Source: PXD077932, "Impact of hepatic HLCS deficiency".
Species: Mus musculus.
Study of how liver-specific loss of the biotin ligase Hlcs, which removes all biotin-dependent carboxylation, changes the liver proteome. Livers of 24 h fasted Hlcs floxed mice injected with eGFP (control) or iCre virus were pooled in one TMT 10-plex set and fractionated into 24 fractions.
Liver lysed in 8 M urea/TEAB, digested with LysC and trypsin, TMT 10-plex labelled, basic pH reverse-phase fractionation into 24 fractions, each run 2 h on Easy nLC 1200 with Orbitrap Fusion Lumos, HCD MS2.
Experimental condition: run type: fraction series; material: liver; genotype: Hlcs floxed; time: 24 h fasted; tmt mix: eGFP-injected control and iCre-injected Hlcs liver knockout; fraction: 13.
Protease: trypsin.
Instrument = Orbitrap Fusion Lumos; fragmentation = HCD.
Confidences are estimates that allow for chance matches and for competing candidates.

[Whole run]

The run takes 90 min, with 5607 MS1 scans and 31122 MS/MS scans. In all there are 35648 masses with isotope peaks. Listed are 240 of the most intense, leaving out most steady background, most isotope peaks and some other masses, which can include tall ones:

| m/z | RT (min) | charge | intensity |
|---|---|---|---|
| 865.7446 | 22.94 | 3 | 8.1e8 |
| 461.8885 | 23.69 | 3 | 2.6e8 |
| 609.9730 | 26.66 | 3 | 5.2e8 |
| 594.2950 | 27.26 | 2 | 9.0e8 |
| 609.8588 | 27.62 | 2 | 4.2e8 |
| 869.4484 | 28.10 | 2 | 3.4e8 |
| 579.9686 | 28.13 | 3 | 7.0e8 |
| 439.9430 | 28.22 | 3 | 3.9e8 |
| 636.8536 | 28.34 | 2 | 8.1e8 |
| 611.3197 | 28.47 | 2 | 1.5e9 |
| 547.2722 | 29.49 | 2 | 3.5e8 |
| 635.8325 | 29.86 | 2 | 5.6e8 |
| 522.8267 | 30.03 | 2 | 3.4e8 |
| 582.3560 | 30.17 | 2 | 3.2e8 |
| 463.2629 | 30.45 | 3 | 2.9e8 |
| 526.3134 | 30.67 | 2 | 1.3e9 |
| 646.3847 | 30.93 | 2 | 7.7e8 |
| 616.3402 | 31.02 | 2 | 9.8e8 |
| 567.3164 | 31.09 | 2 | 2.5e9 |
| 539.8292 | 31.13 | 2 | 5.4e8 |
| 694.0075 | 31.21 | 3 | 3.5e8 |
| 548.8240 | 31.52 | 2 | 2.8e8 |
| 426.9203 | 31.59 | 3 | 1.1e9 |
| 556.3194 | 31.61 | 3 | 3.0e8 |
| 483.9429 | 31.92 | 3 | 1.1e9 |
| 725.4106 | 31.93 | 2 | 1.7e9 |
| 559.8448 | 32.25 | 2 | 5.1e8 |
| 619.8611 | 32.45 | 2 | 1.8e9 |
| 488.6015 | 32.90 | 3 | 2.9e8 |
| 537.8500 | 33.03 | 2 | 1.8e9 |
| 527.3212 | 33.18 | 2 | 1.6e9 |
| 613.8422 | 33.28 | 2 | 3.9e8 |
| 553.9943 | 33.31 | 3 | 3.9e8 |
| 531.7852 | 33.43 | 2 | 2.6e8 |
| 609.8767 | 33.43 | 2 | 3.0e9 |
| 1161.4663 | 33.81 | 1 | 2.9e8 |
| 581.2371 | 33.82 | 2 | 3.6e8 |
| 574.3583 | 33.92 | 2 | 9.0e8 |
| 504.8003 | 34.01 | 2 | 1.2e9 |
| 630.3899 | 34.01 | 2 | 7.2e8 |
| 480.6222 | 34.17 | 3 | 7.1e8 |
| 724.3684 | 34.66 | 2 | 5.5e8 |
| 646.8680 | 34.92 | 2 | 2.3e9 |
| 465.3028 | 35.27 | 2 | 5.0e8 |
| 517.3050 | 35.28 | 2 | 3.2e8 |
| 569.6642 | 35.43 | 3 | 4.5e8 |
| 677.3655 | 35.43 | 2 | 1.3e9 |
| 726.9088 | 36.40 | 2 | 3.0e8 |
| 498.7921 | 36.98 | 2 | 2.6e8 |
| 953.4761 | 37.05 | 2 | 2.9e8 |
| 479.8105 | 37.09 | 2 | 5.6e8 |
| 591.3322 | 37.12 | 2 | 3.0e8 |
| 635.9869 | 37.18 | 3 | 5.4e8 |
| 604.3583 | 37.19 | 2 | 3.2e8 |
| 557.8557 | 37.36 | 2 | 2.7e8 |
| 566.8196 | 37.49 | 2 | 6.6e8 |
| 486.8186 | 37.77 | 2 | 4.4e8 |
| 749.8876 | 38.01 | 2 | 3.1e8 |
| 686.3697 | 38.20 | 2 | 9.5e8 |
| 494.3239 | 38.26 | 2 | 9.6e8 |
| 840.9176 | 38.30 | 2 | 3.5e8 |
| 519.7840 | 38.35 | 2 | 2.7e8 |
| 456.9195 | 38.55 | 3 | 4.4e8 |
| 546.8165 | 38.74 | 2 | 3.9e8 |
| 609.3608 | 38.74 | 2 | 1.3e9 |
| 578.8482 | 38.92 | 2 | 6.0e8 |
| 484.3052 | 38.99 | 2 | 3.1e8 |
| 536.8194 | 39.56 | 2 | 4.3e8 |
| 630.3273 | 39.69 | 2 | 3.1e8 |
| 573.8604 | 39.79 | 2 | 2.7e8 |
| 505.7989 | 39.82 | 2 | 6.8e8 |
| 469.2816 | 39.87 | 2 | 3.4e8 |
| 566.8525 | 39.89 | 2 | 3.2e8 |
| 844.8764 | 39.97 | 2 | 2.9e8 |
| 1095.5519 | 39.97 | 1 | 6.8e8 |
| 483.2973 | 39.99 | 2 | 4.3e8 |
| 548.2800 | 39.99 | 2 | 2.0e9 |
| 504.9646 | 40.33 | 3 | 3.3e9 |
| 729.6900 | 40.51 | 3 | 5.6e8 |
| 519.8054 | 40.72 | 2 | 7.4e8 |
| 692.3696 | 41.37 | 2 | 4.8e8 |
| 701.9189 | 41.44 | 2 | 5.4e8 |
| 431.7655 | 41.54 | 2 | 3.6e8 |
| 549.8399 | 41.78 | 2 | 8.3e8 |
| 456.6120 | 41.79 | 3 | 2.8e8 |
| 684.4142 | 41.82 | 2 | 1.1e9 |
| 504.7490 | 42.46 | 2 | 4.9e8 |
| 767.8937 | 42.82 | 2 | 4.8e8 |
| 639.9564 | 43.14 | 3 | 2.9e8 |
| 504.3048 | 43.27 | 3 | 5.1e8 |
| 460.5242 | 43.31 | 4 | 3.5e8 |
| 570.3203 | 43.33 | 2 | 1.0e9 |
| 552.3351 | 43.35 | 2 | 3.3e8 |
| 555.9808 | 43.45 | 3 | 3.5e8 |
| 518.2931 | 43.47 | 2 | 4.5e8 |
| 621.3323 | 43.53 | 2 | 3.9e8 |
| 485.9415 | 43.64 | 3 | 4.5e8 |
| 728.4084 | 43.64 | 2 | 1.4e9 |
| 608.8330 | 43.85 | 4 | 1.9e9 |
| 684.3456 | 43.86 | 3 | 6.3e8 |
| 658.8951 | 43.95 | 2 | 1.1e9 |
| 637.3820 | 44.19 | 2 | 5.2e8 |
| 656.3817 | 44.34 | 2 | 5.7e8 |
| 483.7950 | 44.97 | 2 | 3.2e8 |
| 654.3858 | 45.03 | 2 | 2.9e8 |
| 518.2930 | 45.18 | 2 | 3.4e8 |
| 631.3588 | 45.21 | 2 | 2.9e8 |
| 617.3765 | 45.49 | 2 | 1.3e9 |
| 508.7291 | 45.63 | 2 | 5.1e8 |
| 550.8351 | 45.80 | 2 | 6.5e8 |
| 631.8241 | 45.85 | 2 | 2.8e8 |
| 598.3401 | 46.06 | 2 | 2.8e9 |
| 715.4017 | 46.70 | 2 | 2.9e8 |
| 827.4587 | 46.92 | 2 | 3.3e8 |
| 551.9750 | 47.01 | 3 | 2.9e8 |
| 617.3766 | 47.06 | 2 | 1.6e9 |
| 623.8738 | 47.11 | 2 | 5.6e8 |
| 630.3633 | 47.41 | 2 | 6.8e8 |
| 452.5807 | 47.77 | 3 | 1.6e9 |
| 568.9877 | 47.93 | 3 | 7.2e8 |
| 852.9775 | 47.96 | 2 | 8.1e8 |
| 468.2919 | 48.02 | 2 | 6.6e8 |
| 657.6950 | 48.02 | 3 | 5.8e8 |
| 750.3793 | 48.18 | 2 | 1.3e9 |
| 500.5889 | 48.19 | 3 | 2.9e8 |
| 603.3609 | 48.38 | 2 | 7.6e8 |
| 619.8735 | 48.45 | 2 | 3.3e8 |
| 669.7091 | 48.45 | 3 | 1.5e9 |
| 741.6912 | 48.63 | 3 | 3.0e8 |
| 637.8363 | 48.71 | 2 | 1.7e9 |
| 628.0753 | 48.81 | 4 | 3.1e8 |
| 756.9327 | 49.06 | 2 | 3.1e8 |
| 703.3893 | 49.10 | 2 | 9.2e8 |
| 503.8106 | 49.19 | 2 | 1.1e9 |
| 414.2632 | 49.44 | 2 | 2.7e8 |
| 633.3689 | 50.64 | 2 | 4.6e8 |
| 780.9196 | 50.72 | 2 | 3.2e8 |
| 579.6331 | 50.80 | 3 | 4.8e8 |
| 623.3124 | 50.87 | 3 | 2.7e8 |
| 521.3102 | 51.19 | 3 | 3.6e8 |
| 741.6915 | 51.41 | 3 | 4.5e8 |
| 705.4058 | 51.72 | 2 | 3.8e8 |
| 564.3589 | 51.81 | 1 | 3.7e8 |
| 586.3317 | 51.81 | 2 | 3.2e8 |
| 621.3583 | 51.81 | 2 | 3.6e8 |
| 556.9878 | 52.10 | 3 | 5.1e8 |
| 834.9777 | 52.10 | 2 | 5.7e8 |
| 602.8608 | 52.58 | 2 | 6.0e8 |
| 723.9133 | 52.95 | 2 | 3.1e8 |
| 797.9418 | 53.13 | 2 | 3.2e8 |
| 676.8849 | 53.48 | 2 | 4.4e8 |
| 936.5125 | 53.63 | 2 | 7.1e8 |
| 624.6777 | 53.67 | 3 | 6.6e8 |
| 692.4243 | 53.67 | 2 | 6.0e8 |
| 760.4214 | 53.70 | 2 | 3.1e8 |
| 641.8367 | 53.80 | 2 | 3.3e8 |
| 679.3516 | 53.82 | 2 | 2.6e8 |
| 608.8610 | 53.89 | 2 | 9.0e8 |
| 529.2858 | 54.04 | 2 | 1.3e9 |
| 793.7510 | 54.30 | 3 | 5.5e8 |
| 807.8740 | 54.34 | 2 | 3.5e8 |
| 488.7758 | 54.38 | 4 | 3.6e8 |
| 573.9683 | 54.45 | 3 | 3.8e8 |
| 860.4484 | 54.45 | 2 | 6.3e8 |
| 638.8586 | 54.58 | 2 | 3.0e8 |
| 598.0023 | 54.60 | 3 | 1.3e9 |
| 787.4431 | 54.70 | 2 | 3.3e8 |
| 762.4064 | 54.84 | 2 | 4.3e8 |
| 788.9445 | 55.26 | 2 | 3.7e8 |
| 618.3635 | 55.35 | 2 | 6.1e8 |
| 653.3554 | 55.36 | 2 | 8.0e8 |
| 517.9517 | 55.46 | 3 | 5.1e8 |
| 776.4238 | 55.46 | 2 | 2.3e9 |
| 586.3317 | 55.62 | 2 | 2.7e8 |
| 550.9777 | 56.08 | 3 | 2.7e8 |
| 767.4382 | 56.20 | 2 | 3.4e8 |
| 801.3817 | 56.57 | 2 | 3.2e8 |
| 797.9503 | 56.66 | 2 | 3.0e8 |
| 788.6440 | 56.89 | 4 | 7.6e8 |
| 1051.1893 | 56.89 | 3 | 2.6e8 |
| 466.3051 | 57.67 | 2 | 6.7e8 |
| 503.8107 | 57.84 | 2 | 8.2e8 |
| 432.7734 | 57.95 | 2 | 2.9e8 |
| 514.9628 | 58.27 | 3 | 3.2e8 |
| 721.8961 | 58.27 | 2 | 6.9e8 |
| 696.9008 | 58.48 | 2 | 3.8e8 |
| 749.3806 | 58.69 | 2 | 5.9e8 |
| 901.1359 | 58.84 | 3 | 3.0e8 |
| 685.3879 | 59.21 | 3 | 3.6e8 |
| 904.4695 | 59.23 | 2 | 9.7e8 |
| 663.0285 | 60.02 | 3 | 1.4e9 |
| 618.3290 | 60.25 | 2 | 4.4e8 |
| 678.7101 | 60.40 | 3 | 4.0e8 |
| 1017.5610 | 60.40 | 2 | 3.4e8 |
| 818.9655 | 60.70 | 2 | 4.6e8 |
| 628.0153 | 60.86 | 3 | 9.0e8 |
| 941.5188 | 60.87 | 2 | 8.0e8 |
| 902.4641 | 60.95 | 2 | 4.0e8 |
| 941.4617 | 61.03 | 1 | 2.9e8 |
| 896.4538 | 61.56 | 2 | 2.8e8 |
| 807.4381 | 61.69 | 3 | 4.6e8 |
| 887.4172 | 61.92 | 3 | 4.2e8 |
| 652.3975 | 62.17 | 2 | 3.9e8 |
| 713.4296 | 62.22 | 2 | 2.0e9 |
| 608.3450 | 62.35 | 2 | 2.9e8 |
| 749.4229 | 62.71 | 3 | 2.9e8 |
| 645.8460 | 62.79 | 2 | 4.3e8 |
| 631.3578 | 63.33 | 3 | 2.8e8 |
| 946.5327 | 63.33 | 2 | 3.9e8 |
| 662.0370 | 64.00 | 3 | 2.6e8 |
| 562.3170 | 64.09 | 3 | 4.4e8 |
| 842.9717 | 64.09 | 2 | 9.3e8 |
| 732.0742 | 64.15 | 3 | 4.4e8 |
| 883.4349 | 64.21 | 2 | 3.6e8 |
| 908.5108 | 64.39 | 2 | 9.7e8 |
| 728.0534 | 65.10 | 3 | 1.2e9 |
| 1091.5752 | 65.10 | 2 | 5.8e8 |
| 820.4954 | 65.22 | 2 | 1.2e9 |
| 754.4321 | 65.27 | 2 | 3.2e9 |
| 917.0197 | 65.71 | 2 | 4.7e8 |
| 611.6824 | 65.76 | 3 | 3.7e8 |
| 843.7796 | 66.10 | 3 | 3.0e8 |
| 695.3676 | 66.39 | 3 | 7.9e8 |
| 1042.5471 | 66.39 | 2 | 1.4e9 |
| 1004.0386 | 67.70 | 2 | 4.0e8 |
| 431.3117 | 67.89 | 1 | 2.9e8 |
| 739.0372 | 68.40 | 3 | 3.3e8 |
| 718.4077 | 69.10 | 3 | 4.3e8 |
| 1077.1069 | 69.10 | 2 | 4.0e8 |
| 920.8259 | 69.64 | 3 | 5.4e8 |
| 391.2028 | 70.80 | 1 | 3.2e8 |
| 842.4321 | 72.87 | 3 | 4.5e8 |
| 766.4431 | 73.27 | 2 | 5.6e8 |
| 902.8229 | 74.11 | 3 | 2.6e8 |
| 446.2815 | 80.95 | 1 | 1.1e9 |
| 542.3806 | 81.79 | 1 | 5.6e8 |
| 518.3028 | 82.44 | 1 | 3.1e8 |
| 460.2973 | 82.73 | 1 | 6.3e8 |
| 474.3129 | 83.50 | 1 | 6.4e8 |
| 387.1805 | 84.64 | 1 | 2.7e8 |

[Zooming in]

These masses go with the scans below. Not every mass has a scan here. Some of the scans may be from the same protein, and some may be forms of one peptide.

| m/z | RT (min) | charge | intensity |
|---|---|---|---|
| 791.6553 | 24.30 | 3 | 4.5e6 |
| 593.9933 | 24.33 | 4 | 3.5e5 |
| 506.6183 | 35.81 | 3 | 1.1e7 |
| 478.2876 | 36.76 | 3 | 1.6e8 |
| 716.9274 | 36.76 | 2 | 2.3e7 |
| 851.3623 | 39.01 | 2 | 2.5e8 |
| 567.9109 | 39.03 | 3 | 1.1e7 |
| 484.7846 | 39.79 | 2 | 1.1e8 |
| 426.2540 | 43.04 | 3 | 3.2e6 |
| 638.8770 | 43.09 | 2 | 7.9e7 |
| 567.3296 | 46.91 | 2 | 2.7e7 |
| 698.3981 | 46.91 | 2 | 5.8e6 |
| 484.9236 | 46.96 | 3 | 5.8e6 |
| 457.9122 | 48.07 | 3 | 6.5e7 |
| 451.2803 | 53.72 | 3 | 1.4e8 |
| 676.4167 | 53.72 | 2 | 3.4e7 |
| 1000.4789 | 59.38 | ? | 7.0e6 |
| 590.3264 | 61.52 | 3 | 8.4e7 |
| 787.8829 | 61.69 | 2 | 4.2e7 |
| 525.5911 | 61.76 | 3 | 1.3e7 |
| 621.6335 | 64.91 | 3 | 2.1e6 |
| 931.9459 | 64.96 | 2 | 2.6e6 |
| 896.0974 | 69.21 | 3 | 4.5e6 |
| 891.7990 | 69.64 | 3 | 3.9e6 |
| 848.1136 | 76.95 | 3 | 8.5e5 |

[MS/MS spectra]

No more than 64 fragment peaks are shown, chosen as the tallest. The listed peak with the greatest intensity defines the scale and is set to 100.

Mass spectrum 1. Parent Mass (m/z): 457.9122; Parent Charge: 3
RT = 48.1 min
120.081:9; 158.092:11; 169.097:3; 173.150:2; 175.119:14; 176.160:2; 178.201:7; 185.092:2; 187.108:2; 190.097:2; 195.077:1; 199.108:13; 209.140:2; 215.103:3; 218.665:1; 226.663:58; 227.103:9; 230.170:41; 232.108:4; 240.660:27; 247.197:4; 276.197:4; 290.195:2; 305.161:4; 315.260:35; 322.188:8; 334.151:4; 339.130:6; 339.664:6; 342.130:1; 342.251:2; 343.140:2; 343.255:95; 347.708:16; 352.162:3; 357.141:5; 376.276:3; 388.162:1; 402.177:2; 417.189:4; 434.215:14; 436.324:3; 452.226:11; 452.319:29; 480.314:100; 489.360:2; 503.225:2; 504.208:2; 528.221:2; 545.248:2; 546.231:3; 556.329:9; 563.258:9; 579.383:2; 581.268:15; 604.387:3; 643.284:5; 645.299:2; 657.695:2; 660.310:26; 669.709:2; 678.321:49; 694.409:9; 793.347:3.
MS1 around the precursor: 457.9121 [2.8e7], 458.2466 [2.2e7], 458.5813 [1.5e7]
Candidate: not identified

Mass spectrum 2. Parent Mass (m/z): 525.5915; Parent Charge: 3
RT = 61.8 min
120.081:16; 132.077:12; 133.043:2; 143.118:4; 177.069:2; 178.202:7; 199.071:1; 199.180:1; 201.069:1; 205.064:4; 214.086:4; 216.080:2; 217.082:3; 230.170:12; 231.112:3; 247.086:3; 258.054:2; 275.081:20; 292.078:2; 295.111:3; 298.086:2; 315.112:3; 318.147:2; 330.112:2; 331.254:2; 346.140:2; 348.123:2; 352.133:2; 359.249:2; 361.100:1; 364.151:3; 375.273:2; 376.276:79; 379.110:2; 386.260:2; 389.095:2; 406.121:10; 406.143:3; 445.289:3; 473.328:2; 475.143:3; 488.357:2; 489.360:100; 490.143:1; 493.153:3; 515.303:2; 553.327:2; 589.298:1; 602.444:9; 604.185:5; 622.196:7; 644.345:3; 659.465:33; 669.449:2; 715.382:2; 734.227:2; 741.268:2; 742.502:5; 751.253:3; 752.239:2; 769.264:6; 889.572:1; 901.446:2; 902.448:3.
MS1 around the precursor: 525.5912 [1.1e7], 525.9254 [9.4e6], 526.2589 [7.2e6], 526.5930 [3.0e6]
Candidate: NC[+57.0215]MSEFM[+15.9949]GLIK[+229.1629] (confidence 99%)
From: Homogentisate 1,2-dioxygenase (Hgd, O09173)
Assignments: 489.360 (y2); 376.276 (y1); 659.465 (y4); 275.081 (b2); 120.081 (imm(F)); 230.170 (intact tag); 406.121 (b3); 602.444 (y3); 622.196 (b5); 769.264 (b6); 604.185 (b5-H2O); 742.502 (y5-CH4SO); 205.064 (int(M[+15.9949]G)); 247.086 (a2); 475.143 (b4-H2O); 493.153 (b4); 217.082 (int(SE)); 751.253 (b6-H2O); 295.111 (int(FM[+15.9949])); 364.151 (int(SEF)); 258.054 (b2-NH3); 318.147 (int(M[+15.9949]GL)); 330.112 (int(MSE-H2O)); 389.095 (b3-NH3); 752.239 (b6-NH3); 133.043 (imm(C(cam))); 352.133 (int(FM[+15.9949]G)); 741.268 (a6); 348.123 (int(MSE)); 346.140 (int(SEF-H2O)); 292.078 (int(C[+57.0215]M)); 379.110 (int(C[+57.0215]MS)); 359.249 (y1-NH3); 177.069 (int(M[+15.9949]G-CO)); 889.572 (y6-CH4SO); 361.100 (int(C[+57.0215]MS-H2O)); 199.071 (int(SE-H2O))

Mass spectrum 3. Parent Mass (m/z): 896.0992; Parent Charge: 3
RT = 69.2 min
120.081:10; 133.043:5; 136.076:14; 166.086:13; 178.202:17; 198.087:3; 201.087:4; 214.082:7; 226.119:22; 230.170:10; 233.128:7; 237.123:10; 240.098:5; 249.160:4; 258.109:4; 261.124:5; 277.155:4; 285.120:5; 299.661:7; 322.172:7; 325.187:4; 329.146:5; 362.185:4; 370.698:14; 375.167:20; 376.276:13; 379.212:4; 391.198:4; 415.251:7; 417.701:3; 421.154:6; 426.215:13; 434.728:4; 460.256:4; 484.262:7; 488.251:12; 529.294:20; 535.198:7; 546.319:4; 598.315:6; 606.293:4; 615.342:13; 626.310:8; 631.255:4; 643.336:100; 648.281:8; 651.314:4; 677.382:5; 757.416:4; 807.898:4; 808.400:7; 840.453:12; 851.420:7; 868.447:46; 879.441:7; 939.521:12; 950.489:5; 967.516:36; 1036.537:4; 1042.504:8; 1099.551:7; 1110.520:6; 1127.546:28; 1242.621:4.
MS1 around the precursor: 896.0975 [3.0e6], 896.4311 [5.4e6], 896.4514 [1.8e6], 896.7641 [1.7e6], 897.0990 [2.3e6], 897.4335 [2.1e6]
Candidate: [+229.1629]-GQNNPQVC[+57.0215]PYNLYAEQLSGSAF (confidence 90%)
From: Homogentisate 1,2-dioxygenase (Hgd, O09173)
Assignments: 643.336 (b4); 868.447 (b6); 967.516 (b7); 1127.546 (b8); 226.119 (int(PQ)); 375.167 (int(PYN)); 529.294 (b3); 136.076 (imm(Y)); 615.342 (a4); 166.086 (y1); 488.251 (int(PYNL)); 939.521 (a7); 840.453 (a6); 237.123 (y2); 120.081 (imm(F)); 230.170 (intact tag); 626.310 (b4-NH3); 233.128 (int(PY-CO)); 535.198 (int(C[+57.0215]PYN)); 415.251 (b2); 851.420 (b6-NH3); 1099.551 (a8); 1110.520 (b8-NH3); 421.154 (int(C[+57.0215]PY)); 261.124 (int(PY)); 133.043 (imm(C(cam))); 950.489 (b7-NH3); 329.146 (int(AEQ)); 240.098 (int(EQ-H2O)); 391.198 (int(YNL)); 249.160 (int(LY-CO)); 201.087 (int(AE)); 651.314 (int(PYNLY)); 325.187 (int(PQV)); 277.155 (int(LY)); 258.109 (int(EQ))

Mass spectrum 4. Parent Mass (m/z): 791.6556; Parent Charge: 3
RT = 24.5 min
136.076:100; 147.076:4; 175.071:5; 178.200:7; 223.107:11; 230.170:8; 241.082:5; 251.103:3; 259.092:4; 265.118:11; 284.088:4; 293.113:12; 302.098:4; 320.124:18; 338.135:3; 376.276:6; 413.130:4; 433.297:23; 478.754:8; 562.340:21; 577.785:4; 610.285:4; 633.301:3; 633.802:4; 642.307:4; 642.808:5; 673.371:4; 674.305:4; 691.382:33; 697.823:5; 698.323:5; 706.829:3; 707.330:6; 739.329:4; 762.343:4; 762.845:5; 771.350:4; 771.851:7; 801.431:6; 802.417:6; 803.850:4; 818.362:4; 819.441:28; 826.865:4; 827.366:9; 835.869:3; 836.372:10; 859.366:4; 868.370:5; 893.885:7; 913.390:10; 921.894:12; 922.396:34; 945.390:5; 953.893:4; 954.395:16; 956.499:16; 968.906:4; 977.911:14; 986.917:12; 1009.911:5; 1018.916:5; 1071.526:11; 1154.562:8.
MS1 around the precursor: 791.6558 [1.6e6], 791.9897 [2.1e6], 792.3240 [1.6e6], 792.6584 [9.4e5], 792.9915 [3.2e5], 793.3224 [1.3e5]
Candidate: SSYEGDEEEEM[+15.9949]DHQEEGK[+229.1629] (confidence 99%)
From: Ubiquitin carboxyl-terminal hydrolase 4 (Usp4, P35123)
Assignments: 136.076 (imm(Y)); 691.382 (y4); 819.441 (y5); 433.297 (y2); 562.340 (y3); 320.124 (b3-H2O); 956.499 (y6); 921.894 (y14-CH4SO++); 293.113 (int(YE)); 265.118 (int(YE-CO)); 223.107 (int(SY-CO)); 1071.526 (y7); 1154.562 (y8-CH4SO); 478.754 (y6++); 230.170 (intact tag); 801.431 (y5-H2O); 802.417 (y5-NH3); 376.276 (y1); 241.082 (int(EE-H2O)); 175.071 (b2); 642.808 (y9-CH4SO++ iso1); 1009.911 (y15-NH3++); 259.092 (int(EE)); 673.371 (y4-H2O); 147.076 (a2); 953.893 (y14++); 302.098 (int(EGD)); 284.088 (int(EGD-H2O)); 642.307 (y9-CH4SO++); 674.305 (y9++); 251.103 (int(SY)); 338.135 (b3)

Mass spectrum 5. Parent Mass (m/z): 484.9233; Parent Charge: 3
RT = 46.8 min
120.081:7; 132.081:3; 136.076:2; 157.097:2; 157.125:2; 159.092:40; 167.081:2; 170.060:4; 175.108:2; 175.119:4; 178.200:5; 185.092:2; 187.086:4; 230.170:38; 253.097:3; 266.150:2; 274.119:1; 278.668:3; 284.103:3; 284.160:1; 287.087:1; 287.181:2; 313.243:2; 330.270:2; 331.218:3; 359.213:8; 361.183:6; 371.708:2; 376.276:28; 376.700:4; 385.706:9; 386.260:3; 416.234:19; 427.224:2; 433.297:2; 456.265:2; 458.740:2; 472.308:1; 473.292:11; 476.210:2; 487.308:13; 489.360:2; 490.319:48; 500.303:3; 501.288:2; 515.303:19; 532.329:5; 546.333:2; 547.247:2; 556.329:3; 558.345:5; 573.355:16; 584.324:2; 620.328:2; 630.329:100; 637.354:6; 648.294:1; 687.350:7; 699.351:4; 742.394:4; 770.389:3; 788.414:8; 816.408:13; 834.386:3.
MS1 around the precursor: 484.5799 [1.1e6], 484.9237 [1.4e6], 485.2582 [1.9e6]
Candidate: [+229.1629]-EGVDWM[+15.9949]NK[+229.1629] (confidence 99%)
From: NADH dehydrogenase [ubiquinone] flavoprotein 1, mitochondrial (Ndufv1, Q91YT0)
Assignments: 630.329 (b4); 490.319 (y2); 159.092 (imm(W)); 230.170 (intact tag); 376.276 (y1); 515.303 (b3); 416.234 (b2); 573.355 (y3-CH4SO); 487.308 (a3); 816.408 (b5); 473.292 (y2-NH3); 788.414 (a5); 359.213 (b1); 637.354 (y3); 331.218 (a1); 157.097 (int(GV)); 620.328 (y3-NH3); 472.308 (y2-H2O)

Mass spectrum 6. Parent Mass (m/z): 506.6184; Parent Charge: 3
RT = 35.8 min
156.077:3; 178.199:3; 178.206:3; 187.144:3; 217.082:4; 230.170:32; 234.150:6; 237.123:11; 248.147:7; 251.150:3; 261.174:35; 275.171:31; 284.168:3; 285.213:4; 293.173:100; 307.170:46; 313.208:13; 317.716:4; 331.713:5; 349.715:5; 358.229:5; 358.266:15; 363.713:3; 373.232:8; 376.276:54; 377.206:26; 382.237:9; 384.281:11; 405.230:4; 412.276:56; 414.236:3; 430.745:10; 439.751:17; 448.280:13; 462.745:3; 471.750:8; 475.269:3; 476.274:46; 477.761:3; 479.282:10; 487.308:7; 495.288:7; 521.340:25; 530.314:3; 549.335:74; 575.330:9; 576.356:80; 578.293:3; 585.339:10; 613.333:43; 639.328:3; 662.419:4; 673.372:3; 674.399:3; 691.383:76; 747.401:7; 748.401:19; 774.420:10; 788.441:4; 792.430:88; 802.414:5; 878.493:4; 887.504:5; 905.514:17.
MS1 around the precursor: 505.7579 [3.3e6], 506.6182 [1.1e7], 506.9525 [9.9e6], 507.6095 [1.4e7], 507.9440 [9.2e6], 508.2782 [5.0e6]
Candidate: [+229.1629]-M[+15.9949]VHLTDAEK[+229.1629] (confidence 99%)
From: Beta-globin (Hbb-bs, A8DUK4) (or a close relative)
Assignments: 792.430 (y5); 576.356 (y3); 691.383 (y4); 549.335 (b3-CH4SO); 412.276 (b2-CH4SO); 376.276 (y1); 307.170 (b3++); 476.274 (b2); 613.333 (b3); 230.170 (intact tag); 377.206 (b1); 905.514 (y6); 358.266 (y1-H2O); 448.280 (a2); 774.420 (y5-H2O); 585.339 (a3); 471.750 (b6++); 487.308 (y2-H2O); 887.504 (y6-H2O); 217.082 (int(TD)); 405.230 (b5-H2O++); 878.493 (b6-CH4SO); 662.419 (b4-CH4SO); 414.236 (b5++); 251.150 (int(HL)); 462.745 (b6-H2O++); 363.713 (b4++); 673.372 (y4-H2O)

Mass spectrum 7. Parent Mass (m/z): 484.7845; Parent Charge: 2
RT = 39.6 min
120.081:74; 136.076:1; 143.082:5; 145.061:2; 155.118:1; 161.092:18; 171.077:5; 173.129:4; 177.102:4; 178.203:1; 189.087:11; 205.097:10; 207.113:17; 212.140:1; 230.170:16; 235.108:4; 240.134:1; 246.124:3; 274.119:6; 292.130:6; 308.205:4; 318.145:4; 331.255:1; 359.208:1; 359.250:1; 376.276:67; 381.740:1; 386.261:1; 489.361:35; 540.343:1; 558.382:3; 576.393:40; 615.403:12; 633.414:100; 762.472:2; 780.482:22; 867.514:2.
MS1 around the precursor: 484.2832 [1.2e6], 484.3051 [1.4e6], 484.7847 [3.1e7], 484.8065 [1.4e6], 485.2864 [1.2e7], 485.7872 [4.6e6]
Candidate: TSFGSLK[+229.1629] (confidence 99%)
From: NADH dehydrogenase [ubiquinone] flavoprotein 1, mitochondrial (Ndufv1, Q91YT0)
Assignments: 633.414 (y4); 120.081 (imm(F)); 376.276 (y1); 576.393 (y3); 489.361 (y2); 780.482 (y5); 161.092 (a2); 207.113 (int(SF-CO)); 230.170 (intact tag); 615.403 (y4-H2O); 189.087 (b2); 205.097 (int(FG)); 274.119 (int(SFG-H2O)); 292.130 (int(SFG)); 171.077 (b2-H2O); 177.102 (int(FG-CO)); 318.145 (b3-H2O); 308.205 (y4-H2O++); 235.108 (int(SF)); 558.382 (y3-H2O); 145.061 (int(GS)); 867.514 (y6); 762.472 (y5-H2O); 359.250 (y1-NH3); 381.740 (y5-H2O++)

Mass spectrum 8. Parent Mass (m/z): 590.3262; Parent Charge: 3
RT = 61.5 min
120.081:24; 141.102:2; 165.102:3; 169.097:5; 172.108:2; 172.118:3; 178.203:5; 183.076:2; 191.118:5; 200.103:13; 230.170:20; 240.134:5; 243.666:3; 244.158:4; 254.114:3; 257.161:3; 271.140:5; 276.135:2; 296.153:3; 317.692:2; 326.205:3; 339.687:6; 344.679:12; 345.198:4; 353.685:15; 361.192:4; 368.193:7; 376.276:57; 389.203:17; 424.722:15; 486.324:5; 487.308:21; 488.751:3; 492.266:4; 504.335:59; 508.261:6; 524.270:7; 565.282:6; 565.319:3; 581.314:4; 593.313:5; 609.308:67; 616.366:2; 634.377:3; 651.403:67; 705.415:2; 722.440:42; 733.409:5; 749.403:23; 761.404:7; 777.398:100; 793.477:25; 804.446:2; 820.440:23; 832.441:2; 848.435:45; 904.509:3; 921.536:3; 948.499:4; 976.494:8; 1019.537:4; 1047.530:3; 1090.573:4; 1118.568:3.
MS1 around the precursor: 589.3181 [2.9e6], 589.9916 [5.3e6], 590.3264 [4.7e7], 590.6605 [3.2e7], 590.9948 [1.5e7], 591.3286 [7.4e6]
Candidate: [+229.1629]-DFTP[+15.9949]AAQAAFQK[+229.1629] (confidence 55%)
From: Beta-globin (Hbb-bs, A8DUK4) (or a close relative), if the peptide is right
Assignments: 777.398 (b5); 651.403 (y3); 504.335 (y2); 376.276 (y1); 848.435 (b6); 722.440 (y4); 793.477 (y5); 120.081 (imm(F)); 820.440 (a6); 749.403 (a5); 487.308 (y2-NH3); 230.170 (intact tag); 200.103 (int(AQ)); 976.494 (b7); 593.313 (b3); 271.140 (int(AAQ)); 486.324 (y2-H2O); 1090.573 (a9); 948.499 (a7); 345.198 (b1); 1019.537 (a8); 244.158 (y2-NH3++); 492.266 (b2); 921.536 (y6); 565.319 (a3); 904.509 (y6-NH3); 1118.568 (b9); 326.205 (y3++); 1047.530 (b8); 634.377 (y3-NH3); 276.135 (int(FQ)); 705.415 (y4-NH3); 172.108 (int(AQ-CO)); 317.692 (y3-NH3++)

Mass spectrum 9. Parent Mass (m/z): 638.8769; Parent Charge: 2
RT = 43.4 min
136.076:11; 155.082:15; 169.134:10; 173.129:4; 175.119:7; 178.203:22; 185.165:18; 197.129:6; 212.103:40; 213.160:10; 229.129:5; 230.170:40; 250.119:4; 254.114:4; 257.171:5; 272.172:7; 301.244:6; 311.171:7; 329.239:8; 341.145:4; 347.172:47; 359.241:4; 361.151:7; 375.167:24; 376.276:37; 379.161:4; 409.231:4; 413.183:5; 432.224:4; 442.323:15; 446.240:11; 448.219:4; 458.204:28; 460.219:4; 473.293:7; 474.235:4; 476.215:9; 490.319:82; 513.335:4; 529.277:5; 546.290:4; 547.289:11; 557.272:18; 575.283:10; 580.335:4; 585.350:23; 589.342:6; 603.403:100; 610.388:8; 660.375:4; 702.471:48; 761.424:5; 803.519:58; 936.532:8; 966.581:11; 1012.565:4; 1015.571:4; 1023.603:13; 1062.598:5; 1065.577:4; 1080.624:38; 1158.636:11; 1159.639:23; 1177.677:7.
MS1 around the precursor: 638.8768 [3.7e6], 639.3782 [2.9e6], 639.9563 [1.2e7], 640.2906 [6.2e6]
Candidate: VPGGYTVINK[+229.1629] (confidence 99%)
From: Homogentisate 1,2-dioxygenase (Hgd, O09173)
Assignments: 603.403 (y3); 490.319 (y2); 803.519 (y5); 702.471 (y4); 212.103 (int(PGG)); 230.170 (intact tag); 1080.624 (y8); 376.276 (y1); 375.167 (int(PGGY)); 557.272 (b6-H2O); 185.165 (int(VI-CO)); 155.082 (int(PG)); 1023.603 (y7); 136.076 (imm(Y)); 966.581 (y6); 446.240 (a5); 547.289 (a6); 169.134 (a2); 575.283 (b6); 213.160 (int(VI)); 476.215 (int(PGGYT)); 473.293 (y2-NH3); 311.171 (b4); 1177.677 (y9); 589.342 (y9++); 197.129 (b2); 580.335 (y9-H2O++); 474.235 (b5); 379.161 (int(GGYT))

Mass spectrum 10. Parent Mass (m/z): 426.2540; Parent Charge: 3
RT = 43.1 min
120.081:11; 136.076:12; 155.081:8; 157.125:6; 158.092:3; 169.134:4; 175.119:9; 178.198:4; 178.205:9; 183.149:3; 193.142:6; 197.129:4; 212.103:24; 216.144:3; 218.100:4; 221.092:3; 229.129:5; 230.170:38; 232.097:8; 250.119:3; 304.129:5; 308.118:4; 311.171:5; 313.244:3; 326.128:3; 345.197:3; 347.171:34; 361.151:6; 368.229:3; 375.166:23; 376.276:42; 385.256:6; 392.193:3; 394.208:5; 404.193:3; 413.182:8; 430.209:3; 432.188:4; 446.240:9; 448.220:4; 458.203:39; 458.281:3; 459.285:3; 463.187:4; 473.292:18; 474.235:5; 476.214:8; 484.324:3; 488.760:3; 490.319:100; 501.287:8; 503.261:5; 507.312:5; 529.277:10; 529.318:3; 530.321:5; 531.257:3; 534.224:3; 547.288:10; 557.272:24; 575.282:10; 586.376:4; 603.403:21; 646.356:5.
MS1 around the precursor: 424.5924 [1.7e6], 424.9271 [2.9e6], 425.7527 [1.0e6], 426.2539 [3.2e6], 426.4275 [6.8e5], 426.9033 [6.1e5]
Same neutral mass as scan 9, in a different charge state and at about the same time. Shared peaks include scan 9's b2, b4, b5, b6, y1, y2 and y3.
Candidate: VPGGYTVINK[+229.1629] (confidence 99%)
From: Homogentisate 1,2-dioxygenase (Hgd, O09173)
Assignments: 490.319 (y2); 376.276 (y1); 230.170 (intact tag); 212.103 (int(PGG)); 557.272 (b6-H2O); 375.166 (int(PGGY)); 603.403 (y3); 473.292 (y2-NH3); 136.076 (imm(Y)); 575.282 (b6); 547.288 (a6); 446.240 (a5); 476.214 (int(PGGYT)); 474.235 (b5); 311.171 (b4); 169.134 (a2); 197.129 (b2); 586.376 (y3-NH3)

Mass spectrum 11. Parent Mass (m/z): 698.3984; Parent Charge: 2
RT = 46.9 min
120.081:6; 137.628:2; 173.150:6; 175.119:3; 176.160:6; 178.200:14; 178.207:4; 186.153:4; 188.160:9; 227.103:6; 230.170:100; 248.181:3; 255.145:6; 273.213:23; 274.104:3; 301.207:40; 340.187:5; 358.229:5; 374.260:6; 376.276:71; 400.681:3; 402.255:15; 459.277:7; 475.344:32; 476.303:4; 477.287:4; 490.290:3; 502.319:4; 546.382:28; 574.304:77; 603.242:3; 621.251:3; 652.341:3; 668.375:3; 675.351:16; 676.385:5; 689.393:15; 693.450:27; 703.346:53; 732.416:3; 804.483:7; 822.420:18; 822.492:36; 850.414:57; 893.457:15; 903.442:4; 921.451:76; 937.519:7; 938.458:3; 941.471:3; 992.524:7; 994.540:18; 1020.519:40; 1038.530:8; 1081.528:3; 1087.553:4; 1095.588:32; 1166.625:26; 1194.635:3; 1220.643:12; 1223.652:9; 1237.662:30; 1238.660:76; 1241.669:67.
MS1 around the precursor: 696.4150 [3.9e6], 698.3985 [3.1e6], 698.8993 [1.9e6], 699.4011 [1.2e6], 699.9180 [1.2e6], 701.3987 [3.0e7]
Candidate: [+229.1629]-ATGDEFAVK[+229.1629] (confidence 99%)
From: Phosphorylase b kinase gamma catalytic chain, liver/testis isoform (Phkg2, Q9DB30)
Assignments: 230.170 (intact tag); 574.304 (b4); 921.451 (b7); 376.276 (y1); 850.414 (b6); 703.346 (b5); 1020.519 (b8); 301.207 (b1); 822.492 (y5); 1095.588 (y8); 475.344 (y2); 546.382 (y3); 693.450 (y4); 273.213 (a1); 994.540 (y7); 822.420 (a6); 675.351 (a5); 402.255 (b2); 893.457 (a7); 689.393 (prec-H2O++); 804.483 (y5-H2O); 937.519 (y6); 459.277 (b3); 992.524 (a8); 374.260 (a2); 120.081 (imm(F)); 903.442 (b7-H2O); 274.104 (int(TGD))

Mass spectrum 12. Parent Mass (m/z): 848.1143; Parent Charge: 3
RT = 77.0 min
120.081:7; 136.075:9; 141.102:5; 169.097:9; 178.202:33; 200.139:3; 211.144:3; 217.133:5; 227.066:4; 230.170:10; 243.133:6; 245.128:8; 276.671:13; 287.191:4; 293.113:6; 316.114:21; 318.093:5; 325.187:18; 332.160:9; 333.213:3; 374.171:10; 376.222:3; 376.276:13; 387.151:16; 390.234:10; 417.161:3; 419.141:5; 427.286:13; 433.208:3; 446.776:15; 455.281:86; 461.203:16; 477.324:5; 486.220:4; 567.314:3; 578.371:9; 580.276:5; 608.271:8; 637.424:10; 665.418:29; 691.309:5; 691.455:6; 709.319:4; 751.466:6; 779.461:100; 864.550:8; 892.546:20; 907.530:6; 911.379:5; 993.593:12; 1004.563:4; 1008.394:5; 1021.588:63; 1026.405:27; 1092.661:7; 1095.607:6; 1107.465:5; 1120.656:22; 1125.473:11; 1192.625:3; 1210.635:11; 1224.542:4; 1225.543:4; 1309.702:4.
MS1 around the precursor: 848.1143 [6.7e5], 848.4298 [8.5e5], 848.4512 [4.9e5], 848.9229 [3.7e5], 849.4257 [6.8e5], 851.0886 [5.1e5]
Candidate: none found

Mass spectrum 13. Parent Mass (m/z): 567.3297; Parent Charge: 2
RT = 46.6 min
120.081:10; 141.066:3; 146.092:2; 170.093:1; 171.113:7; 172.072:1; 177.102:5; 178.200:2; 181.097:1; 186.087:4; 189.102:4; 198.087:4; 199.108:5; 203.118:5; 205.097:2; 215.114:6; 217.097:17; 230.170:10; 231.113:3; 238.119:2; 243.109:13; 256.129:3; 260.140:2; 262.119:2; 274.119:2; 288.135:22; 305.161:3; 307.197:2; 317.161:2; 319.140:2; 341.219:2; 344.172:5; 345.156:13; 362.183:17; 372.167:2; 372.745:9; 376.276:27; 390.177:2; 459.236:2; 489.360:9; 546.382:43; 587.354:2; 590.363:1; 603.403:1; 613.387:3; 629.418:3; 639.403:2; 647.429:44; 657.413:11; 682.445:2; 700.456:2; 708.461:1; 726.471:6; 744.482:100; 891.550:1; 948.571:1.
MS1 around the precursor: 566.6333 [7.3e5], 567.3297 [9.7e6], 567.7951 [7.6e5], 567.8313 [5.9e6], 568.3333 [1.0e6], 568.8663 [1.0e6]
Candidate: GGAGFPTGLK[+229.1629] (confidence 99%)
From: NADH dehydrogenase [ubiquinone] flavoprotein 1, mitochondrial (Ndufv1, Q91YT0)
Assignments: 744.482 (y5); 647.429 (y4); 546.382 (y3); 376.276 (y1); 362.183 (a5); 243.109 (b4); 120.081 (imm(F)); 230.170 (intact tag); 489.360 (y2); 372.745 (y5++); 171.113 (int(GL)); 726.471 (y5-H2O); 215.114 (a4); 177.102 (int(GF-CO)); 199.108 (int(PT)); 186.087 (b3); 629.418 (y4-H2O); 256.129 (int(PTG)); 238.119 (int(PTG-H2O)); 205.097 (int(GF)); 372.167 (b5-H2O); 390.177 (b5); 891.550 (y6); 948.571 (y7); 181.097 (int(PT-H2O))

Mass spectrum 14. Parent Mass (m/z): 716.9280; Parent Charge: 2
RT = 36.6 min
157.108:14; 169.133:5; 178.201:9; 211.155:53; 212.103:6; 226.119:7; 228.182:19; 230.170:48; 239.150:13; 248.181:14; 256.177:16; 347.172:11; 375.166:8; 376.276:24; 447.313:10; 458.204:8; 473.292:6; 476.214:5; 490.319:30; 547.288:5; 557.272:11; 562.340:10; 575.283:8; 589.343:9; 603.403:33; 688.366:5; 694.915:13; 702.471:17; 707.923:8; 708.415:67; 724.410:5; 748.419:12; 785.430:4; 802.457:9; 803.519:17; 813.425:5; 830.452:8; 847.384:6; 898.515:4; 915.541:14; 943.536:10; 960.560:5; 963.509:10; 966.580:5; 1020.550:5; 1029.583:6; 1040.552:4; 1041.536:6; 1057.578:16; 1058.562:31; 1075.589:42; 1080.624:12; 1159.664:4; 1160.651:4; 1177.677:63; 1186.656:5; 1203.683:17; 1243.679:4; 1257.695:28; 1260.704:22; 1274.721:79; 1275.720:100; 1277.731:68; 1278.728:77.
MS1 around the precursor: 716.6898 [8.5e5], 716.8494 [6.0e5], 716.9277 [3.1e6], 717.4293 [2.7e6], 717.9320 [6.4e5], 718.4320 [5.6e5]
Against scan 10, this peptide measures about 156.10 Da heavier. Shared peaks include that scan's y1, y2 and y3.
Candidate: RVPGGYTVINK[+229.1629] (confidence 99%)
From: Homogentisate 1,2-dioxygenase (Hgd, O09173)
Assignments: 708.415 (prec-NH3++); 1177.677 (y9); 230.170 (intact tag); 603.403 (y3); 490.319 (y2); 376.276 (y1); 228.182 (a2); 803.519 (y5); 702.471 (y4); 256.177 (b2); 1057.578 (b10); 915.541 (a9); 239.150 (b2-NH3); 1080.624 (y8); 943.536 (b9); 802.457 (a8); 589.343 (y9++); 575.283 (int(PGGYTV)); 830.452 (b8); 707.923 (prec-H2O++); 375.166 (int(PGGY)); 1029.583 (a10); 212.103 (int(PGG)); 473.292 (y2-NH3); 966.580 (y6); 476.214 (int(PGGYT)); 813.425 (b8-NH3); 1159.664 (y9-H2O); 1040.552 (b10-NH3); 1160.651 (y9-NH3)

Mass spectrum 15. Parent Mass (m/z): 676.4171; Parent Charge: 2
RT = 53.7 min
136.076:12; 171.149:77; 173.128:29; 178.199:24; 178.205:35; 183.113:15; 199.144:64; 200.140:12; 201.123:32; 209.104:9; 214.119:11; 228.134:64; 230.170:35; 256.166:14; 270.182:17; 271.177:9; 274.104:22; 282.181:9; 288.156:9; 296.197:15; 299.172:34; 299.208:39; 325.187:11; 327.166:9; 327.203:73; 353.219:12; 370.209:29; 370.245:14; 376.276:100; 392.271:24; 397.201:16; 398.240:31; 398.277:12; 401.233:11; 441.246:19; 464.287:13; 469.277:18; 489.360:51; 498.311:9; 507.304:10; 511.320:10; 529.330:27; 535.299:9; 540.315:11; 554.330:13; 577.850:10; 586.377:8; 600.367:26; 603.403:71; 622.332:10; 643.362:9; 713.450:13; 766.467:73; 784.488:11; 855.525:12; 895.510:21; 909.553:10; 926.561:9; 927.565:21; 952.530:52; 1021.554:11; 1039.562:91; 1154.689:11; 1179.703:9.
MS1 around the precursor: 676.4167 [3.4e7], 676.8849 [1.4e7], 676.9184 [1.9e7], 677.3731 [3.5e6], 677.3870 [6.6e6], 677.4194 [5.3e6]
Candidate: VVAGVATALGHK[+229.1629] (confidence 98%)
From: a variant or close relative of Beta-globin (Hbb-bs, A8DUK4)
Assignments: 376.276 (y1); 171.149 (a2); 327.203 (b4); 199.144 (b2); 228.134 (int(VAG)); 299.208 (a4); 230.170 (intact tag); 299.172 (int(AGVA)); 270.182 (b3); 855.525 (y6); 926.561 (y7)

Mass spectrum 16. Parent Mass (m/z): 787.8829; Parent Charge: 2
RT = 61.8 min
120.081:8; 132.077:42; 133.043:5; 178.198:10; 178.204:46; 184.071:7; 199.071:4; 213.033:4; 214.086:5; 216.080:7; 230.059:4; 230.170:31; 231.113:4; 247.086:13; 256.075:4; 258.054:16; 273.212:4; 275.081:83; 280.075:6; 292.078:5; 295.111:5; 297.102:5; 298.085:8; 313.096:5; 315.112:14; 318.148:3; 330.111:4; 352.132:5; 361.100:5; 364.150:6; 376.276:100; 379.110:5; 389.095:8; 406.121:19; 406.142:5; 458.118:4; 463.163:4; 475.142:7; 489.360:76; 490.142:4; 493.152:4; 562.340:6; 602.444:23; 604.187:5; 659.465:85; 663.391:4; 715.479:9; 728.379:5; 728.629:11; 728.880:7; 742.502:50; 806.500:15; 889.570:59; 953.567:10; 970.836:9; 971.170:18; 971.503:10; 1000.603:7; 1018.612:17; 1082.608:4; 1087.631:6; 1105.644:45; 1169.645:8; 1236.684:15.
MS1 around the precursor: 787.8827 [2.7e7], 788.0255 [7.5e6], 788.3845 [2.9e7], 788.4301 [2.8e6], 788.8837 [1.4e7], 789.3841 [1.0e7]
Same neutral mass as scan 2, in a different charge state and at about the same time. The peaks in common include scan 2's b2, b3, b4, y1, y2, y3 and y4.
Candidate: NC[+57.0215]MSEFM[+15.9949]GLIK[+229.1629] (confidence 99%)
From: Homogentisate 1,2-dioxygenase (Hgd, O09173)
Assignments: 376.276 (y1); 659.465 (y4); 275.081 (b2); 489.360 (y2); 889.570 (y6-CH4SO); 742.502 (y5-CH4SO); 1105.644 (y8-CH4SO); 230.170 (intact tag); 602.444 (y3); 406.121 (b3); 1018.612 (y7-CH4SO); 258.054 (b2-NH3); 806.500 (y5); 1236.684 (y9-CH4SO); 247.086 (a2); 953.567 (y6); 1169.645 (y8); 389.095 (b3-NH3); 120.081 (imm(F)); 475.142 (b4-H2O); 364.150 (int(SEF)); 133.043 (imm(C(cam))); 604.187 (b5-H2O); 292.078 (int(C[+57.0215]M)); 379.110 (int(C[+57.0215]MS)); 361.100 (int(C[+57.0215]MS-H2O)); 295.111 (int(FM[+15.9949])); 352.132 (int(FM[+15.9949]G)); 493.152 (b4); 1082.608 (y7); 318.148 (int(M[+15.9949]GL))

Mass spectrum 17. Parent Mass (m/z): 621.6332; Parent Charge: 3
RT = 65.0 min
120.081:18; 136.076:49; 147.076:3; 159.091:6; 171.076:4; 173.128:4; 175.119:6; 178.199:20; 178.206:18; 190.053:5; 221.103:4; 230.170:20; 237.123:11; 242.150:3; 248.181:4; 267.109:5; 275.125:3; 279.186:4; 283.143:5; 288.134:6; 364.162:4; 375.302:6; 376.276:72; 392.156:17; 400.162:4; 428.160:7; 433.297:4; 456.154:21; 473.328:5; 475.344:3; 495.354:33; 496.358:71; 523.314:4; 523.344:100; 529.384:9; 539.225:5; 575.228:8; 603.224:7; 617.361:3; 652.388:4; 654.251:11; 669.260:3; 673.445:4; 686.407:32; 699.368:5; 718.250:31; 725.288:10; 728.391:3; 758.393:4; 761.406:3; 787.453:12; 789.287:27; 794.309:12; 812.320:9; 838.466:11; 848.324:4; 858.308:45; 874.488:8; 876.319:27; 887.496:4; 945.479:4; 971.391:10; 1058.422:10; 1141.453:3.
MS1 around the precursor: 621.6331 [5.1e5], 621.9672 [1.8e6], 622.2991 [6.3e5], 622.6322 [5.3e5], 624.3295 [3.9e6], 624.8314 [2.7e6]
Candidate: [+42.0106]-M[+15.9949]EHFDASLSTYFK[+229.1629] (confidence 99%)
From: Very long chain fatty acid elongase 5 (Elovl5, Q8BHI7)
Assignments: 523.344 (y2); 376.276 (y1); 136.076 (imm(Y)); 858.308 (b7-H2O); 686.407 (y3); 718.250 (b5); 876.319 (b7); 789.287 (b6); 456.154 (b3); 230.170 (intact tag); 120.081 (imm(F)); 392.156 (b3-CH4SO); 787.453 (y4); 654.251 (b5-CH4SO); 971.391 (b8-H2O); 1058.422 (b9-H2O); 725.288 (b6-CH4SO); 812.320 (b7-CH4SO); 874.488 (y5); 575.228 (a4); 428.160 (a3); 603.224 (b4); 190.053 (b1); 539.225 (b4-CH4SO); 267.109 (int(EH)); 848.324 (a7); 400.162 (int(HFD))

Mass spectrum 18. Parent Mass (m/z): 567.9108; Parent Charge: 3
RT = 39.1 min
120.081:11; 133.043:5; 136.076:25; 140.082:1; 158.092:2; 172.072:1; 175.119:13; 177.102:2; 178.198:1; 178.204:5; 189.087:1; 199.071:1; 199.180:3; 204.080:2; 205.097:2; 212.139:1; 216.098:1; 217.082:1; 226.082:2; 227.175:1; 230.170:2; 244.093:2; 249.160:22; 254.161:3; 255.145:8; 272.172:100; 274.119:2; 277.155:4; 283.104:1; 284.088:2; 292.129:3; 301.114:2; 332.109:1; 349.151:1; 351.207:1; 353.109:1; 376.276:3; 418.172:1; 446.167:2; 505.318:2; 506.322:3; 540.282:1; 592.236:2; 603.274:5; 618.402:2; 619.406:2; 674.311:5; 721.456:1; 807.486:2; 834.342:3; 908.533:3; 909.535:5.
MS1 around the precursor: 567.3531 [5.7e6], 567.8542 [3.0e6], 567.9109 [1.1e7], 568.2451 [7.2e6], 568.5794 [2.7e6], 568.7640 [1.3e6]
Candidate: YISGFGNEC[+57.0215]ASEDPR (confidence 90%)
From: Homogentisate 1,2-dioxygenase (Hgd, O09173)
Assignments: 272.172 (y2); 136.076 (imm(Y)); 249.160 (a2); 175.119 (y1); 120.081 (imm(F)); 255.145 (y2-NH3); 603.274 (y5); 674.311 (y6); 133.043 (imm(C(cam))); 277.155 (b2); 292.129 (int(SGF)); 834.342 (y7); 254.161 (y2-H2O); 226.082 (int(NE-H2O)); 177.102 (int(GF-CO)); 274.119 (int(SGF-H2O)); 301.114 (int(GNE)); 205.097 (int(GF)); 158.092 (y1-NH3); 244.093 (int(NE)); 283.104 (int(GNE-H2O)); 216.098 (int(NE-CO)); 172.072 (int(GN)); 189.087 (int(SE-CO)); 349.151 (int(SGFG)); 217.082 (int(SE)); 332.109 (int(SED)); 199.071 (int(SE-H2O))

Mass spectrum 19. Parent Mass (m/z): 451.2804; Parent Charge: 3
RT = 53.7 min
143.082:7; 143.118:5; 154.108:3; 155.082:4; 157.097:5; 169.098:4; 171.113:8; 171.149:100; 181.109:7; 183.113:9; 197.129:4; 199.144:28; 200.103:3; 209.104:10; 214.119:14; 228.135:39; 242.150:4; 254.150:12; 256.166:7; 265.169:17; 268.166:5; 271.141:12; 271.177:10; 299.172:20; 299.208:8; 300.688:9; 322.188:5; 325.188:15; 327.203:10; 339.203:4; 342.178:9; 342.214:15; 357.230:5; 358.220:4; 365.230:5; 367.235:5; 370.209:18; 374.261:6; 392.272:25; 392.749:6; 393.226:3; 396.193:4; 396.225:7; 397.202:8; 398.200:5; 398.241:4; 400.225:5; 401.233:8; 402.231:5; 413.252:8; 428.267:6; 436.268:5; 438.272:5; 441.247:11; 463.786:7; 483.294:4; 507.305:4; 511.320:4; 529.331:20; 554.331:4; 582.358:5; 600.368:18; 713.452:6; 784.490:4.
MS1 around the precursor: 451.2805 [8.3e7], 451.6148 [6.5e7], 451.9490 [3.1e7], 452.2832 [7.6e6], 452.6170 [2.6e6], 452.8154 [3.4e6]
Candidate: VVAGVATALGHK[+229.1629] (confidence 35%)
From: a variant or close relative of Beta-globin (Hbb-bs, A8DUK4), if the peptide is right
Assignments: 171.149 (a2); 228.135 (int(VAG)); 199.144 (b2); 299.172 (int(AGVA)); 327.203 (b4); 299.208 (a4); 463.786 (y7++); 428.267 (y6++); 242.150 (int(ALG))

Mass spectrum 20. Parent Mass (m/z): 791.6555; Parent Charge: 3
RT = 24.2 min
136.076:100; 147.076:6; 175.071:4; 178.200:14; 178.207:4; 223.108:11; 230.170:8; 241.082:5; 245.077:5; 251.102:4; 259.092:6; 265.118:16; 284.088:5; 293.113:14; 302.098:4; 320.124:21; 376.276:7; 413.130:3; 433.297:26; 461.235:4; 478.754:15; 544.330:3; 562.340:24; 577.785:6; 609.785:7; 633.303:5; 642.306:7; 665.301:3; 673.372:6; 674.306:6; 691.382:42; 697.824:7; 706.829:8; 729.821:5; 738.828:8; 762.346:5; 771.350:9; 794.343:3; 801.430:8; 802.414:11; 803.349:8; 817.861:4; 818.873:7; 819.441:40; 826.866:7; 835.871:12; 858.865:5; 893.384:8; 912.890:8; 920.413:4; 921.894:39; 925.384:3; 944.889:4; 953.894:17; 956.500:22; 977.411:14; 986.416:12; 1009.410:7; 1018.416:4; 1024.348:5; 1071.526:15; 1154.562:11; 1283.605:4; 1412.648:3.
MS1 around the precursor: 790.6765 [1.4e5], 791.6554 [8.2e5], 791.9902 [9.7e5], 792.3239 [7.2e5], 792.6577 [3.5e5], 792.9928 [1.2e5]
The same precursor as scan 4 and at about the same time. The peaks in common include that scan's y3, y4, y5, y6, y6++, y7, y9++ and y14++.
Candidate: SSYEGDEEEEM[+15.9949]DHQEEGK[+229.1629] (confidence 99%)
From: Ubiquitin carboxyl-terminal hydrolase 4 (Usp4, P35123)
Assignments: 136.076 (imm(Y)); 691.382 (y4); 819.441 (y5); 921.894 (y14-CH4SO++); 433.297 (y2); 562.340 (y3); 956.500 (y6); 320.124 (b3-H2O); 953.894 (y14++); 265.118 (int(YE-CO)); 478.754 (y6++); 1071.526 (y7); 293.113 (int(YE)); 986.416 (y15-CH4SO++); 1154.562 (y8-CH4SO); 223.108 (int(SY-CO)); 802.414 (y5-NH3); 771.350 (y11-CH4SO++); 803.349 (y11++); 801.430 (y5-H2O); 706.829 (y10-CH4SO++); 230.170 (intact tag); 738.828 (y10++); 893.384 (y13-CH4SO++); 1009.410 (y15-H2O++); 376.276 (y1); 609.785 (y8++); 642.306 (y9-CH4SO++); 147.076 (a2); 259.092 (int(EE)); 577.785 (y8-CH4SO++); 674.306 (y9++); 673.372 (y4-H2O); 284.088 (int(EGD-H2O)); 245.077 (int(DE)); 241.082 (int(EE-H2O)); 858.865 (y12-H2O++); 729.821 (y10-H2O++); 302.098 (int(EGD)); 1018.416 (y15++); 944.889 (y14-H2O++); 1283.605 (y9-CH4SO); 251.102 (int(SY)); 175.071 (b2); 794.343 (y11-H2O++); 665.301 (y9-H2O++); 1412.648 (y10-CH4SO); 925.384 (y13++); 544.330 (y3-H2O)

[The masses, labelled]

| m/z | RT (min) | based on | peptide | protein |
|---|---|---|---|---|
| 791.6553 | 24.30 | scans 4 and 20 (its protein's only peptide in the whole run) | SSYEGDEEEEM[+15.9949]DHQEEGK[+229.1629] | Usp4 (rests on one peptide) |
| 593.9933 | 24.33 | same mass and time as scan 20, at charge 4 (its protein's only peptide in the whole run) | SSYEGDEEEEM[+15.9949]DHQEEGK[+229.1629] | Usp4 (rests on one peptide) |
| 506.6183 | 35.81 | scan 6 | [+229.1629]-M[+15.9949]VHLTDAEK[+229.1629] | Hbb-bs (or a close relative) |
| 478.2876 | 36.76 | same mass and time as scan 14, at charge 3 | RVPGGYTVINK[+229.1629] | Hgd |
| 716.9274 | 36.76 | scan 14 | RVPGGYTVINK[+229.1629] | Hgd |
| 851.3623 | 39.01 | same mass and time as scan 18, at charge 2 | YISGFGNEC[+57.0215]ASEDPR | Hgd |
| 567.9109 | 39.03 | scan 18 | YISGFGNEC[+57.0215]ASEDPR | Hgd |
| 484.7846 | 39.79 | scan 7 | TSFGSLK[+229.1629] | Ndufv1 |
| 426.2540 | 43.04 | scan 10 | VPGGYTVINK[+229.1629] | Hgd |
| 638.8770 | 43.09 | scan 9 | VPGGYTVINK[+229.1629] | Hgd |
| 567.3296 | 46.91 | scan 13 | GGAGFPTGLK[+229.1629] | Ndufv1 |
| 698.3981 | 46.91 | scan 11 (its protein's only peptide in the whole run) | [+229.1629]-ATGDEFAVK[+229.1629] | Phkg2 (rests on one peptide) |
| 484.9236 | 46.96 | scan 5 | [+229.1629]-EGVDWM[+15.9949]NK[+229.1629] | Ndufv1 |
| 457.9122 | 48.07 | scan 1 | unassigned | - |
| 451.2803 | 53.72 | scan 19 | VVAGVATALGHK[+229.1629] (only a guess) | a variant or close relative of Hbb-bs, if the peptide is right |
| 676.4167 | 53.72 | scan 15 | VVAGVATALGHK[+229.1629] | a variant or close relative of Hbb-bs |
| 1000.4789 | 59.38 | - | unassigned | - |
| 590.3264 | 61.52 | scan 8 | [+229.1629]-DFTP[+15.9949]AAQAAFQK[+229.1629] (uncertain) | Hbb-bs (or a close relative), if the peptide is right |
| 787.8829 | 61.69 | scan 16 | NC[+57.0215]MSEFM[+15.9949]GLIK[+229.1629] | Hgd |
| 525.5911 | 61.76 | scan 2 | NC[+57.0215]MSEFM[+15.9949]GLIK[+229.1629] | Hgd |
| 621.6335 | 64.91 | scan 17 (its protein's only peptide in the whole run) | [+42.0106]-M[+15.9949]EHFDASLSTYFK[+229.1629] | Elovl5 (rests on one peptide) |
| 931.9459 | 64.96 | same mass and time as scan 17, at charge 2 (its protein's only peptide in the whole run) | [+42.0106]-M[+15.9949]EHFDASLSTYFK[+229.1629] | Elovl5 (rests on one peptide) |
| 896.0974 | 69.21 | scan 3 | [+229.1629]-GQNNPQVC[+57.0215]PYNLYAEQLSGSAF | Hgd |
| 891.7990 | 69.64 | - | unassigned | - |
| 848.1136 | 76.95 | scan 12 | unassigned | - |

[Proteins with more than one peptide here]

- Scans 2, 3, 9, 10, 14, 16 and 18: 5 peptides of Homogentisate 1,2-dioxygenase (Hgd, O09173). These scans cover residues 6-20, 28-49, 238-248 and 337-347 of its 445 residues.
- Scans 5, 7 and 13: 3 peptides of NADH dehydrogenase [ubiquinone] flavoprotein 1, mitochondrial (Ndufv1, Q91YT0). These scans cover residues 30-36, 89-98 and 387-394 of its 464 residues.
- Scans 6 and 15: 2 peptides of Beta-globin (Hbb-bs, A8DUK4) or of its close relatives. Scans 8 and 19 may belong here too.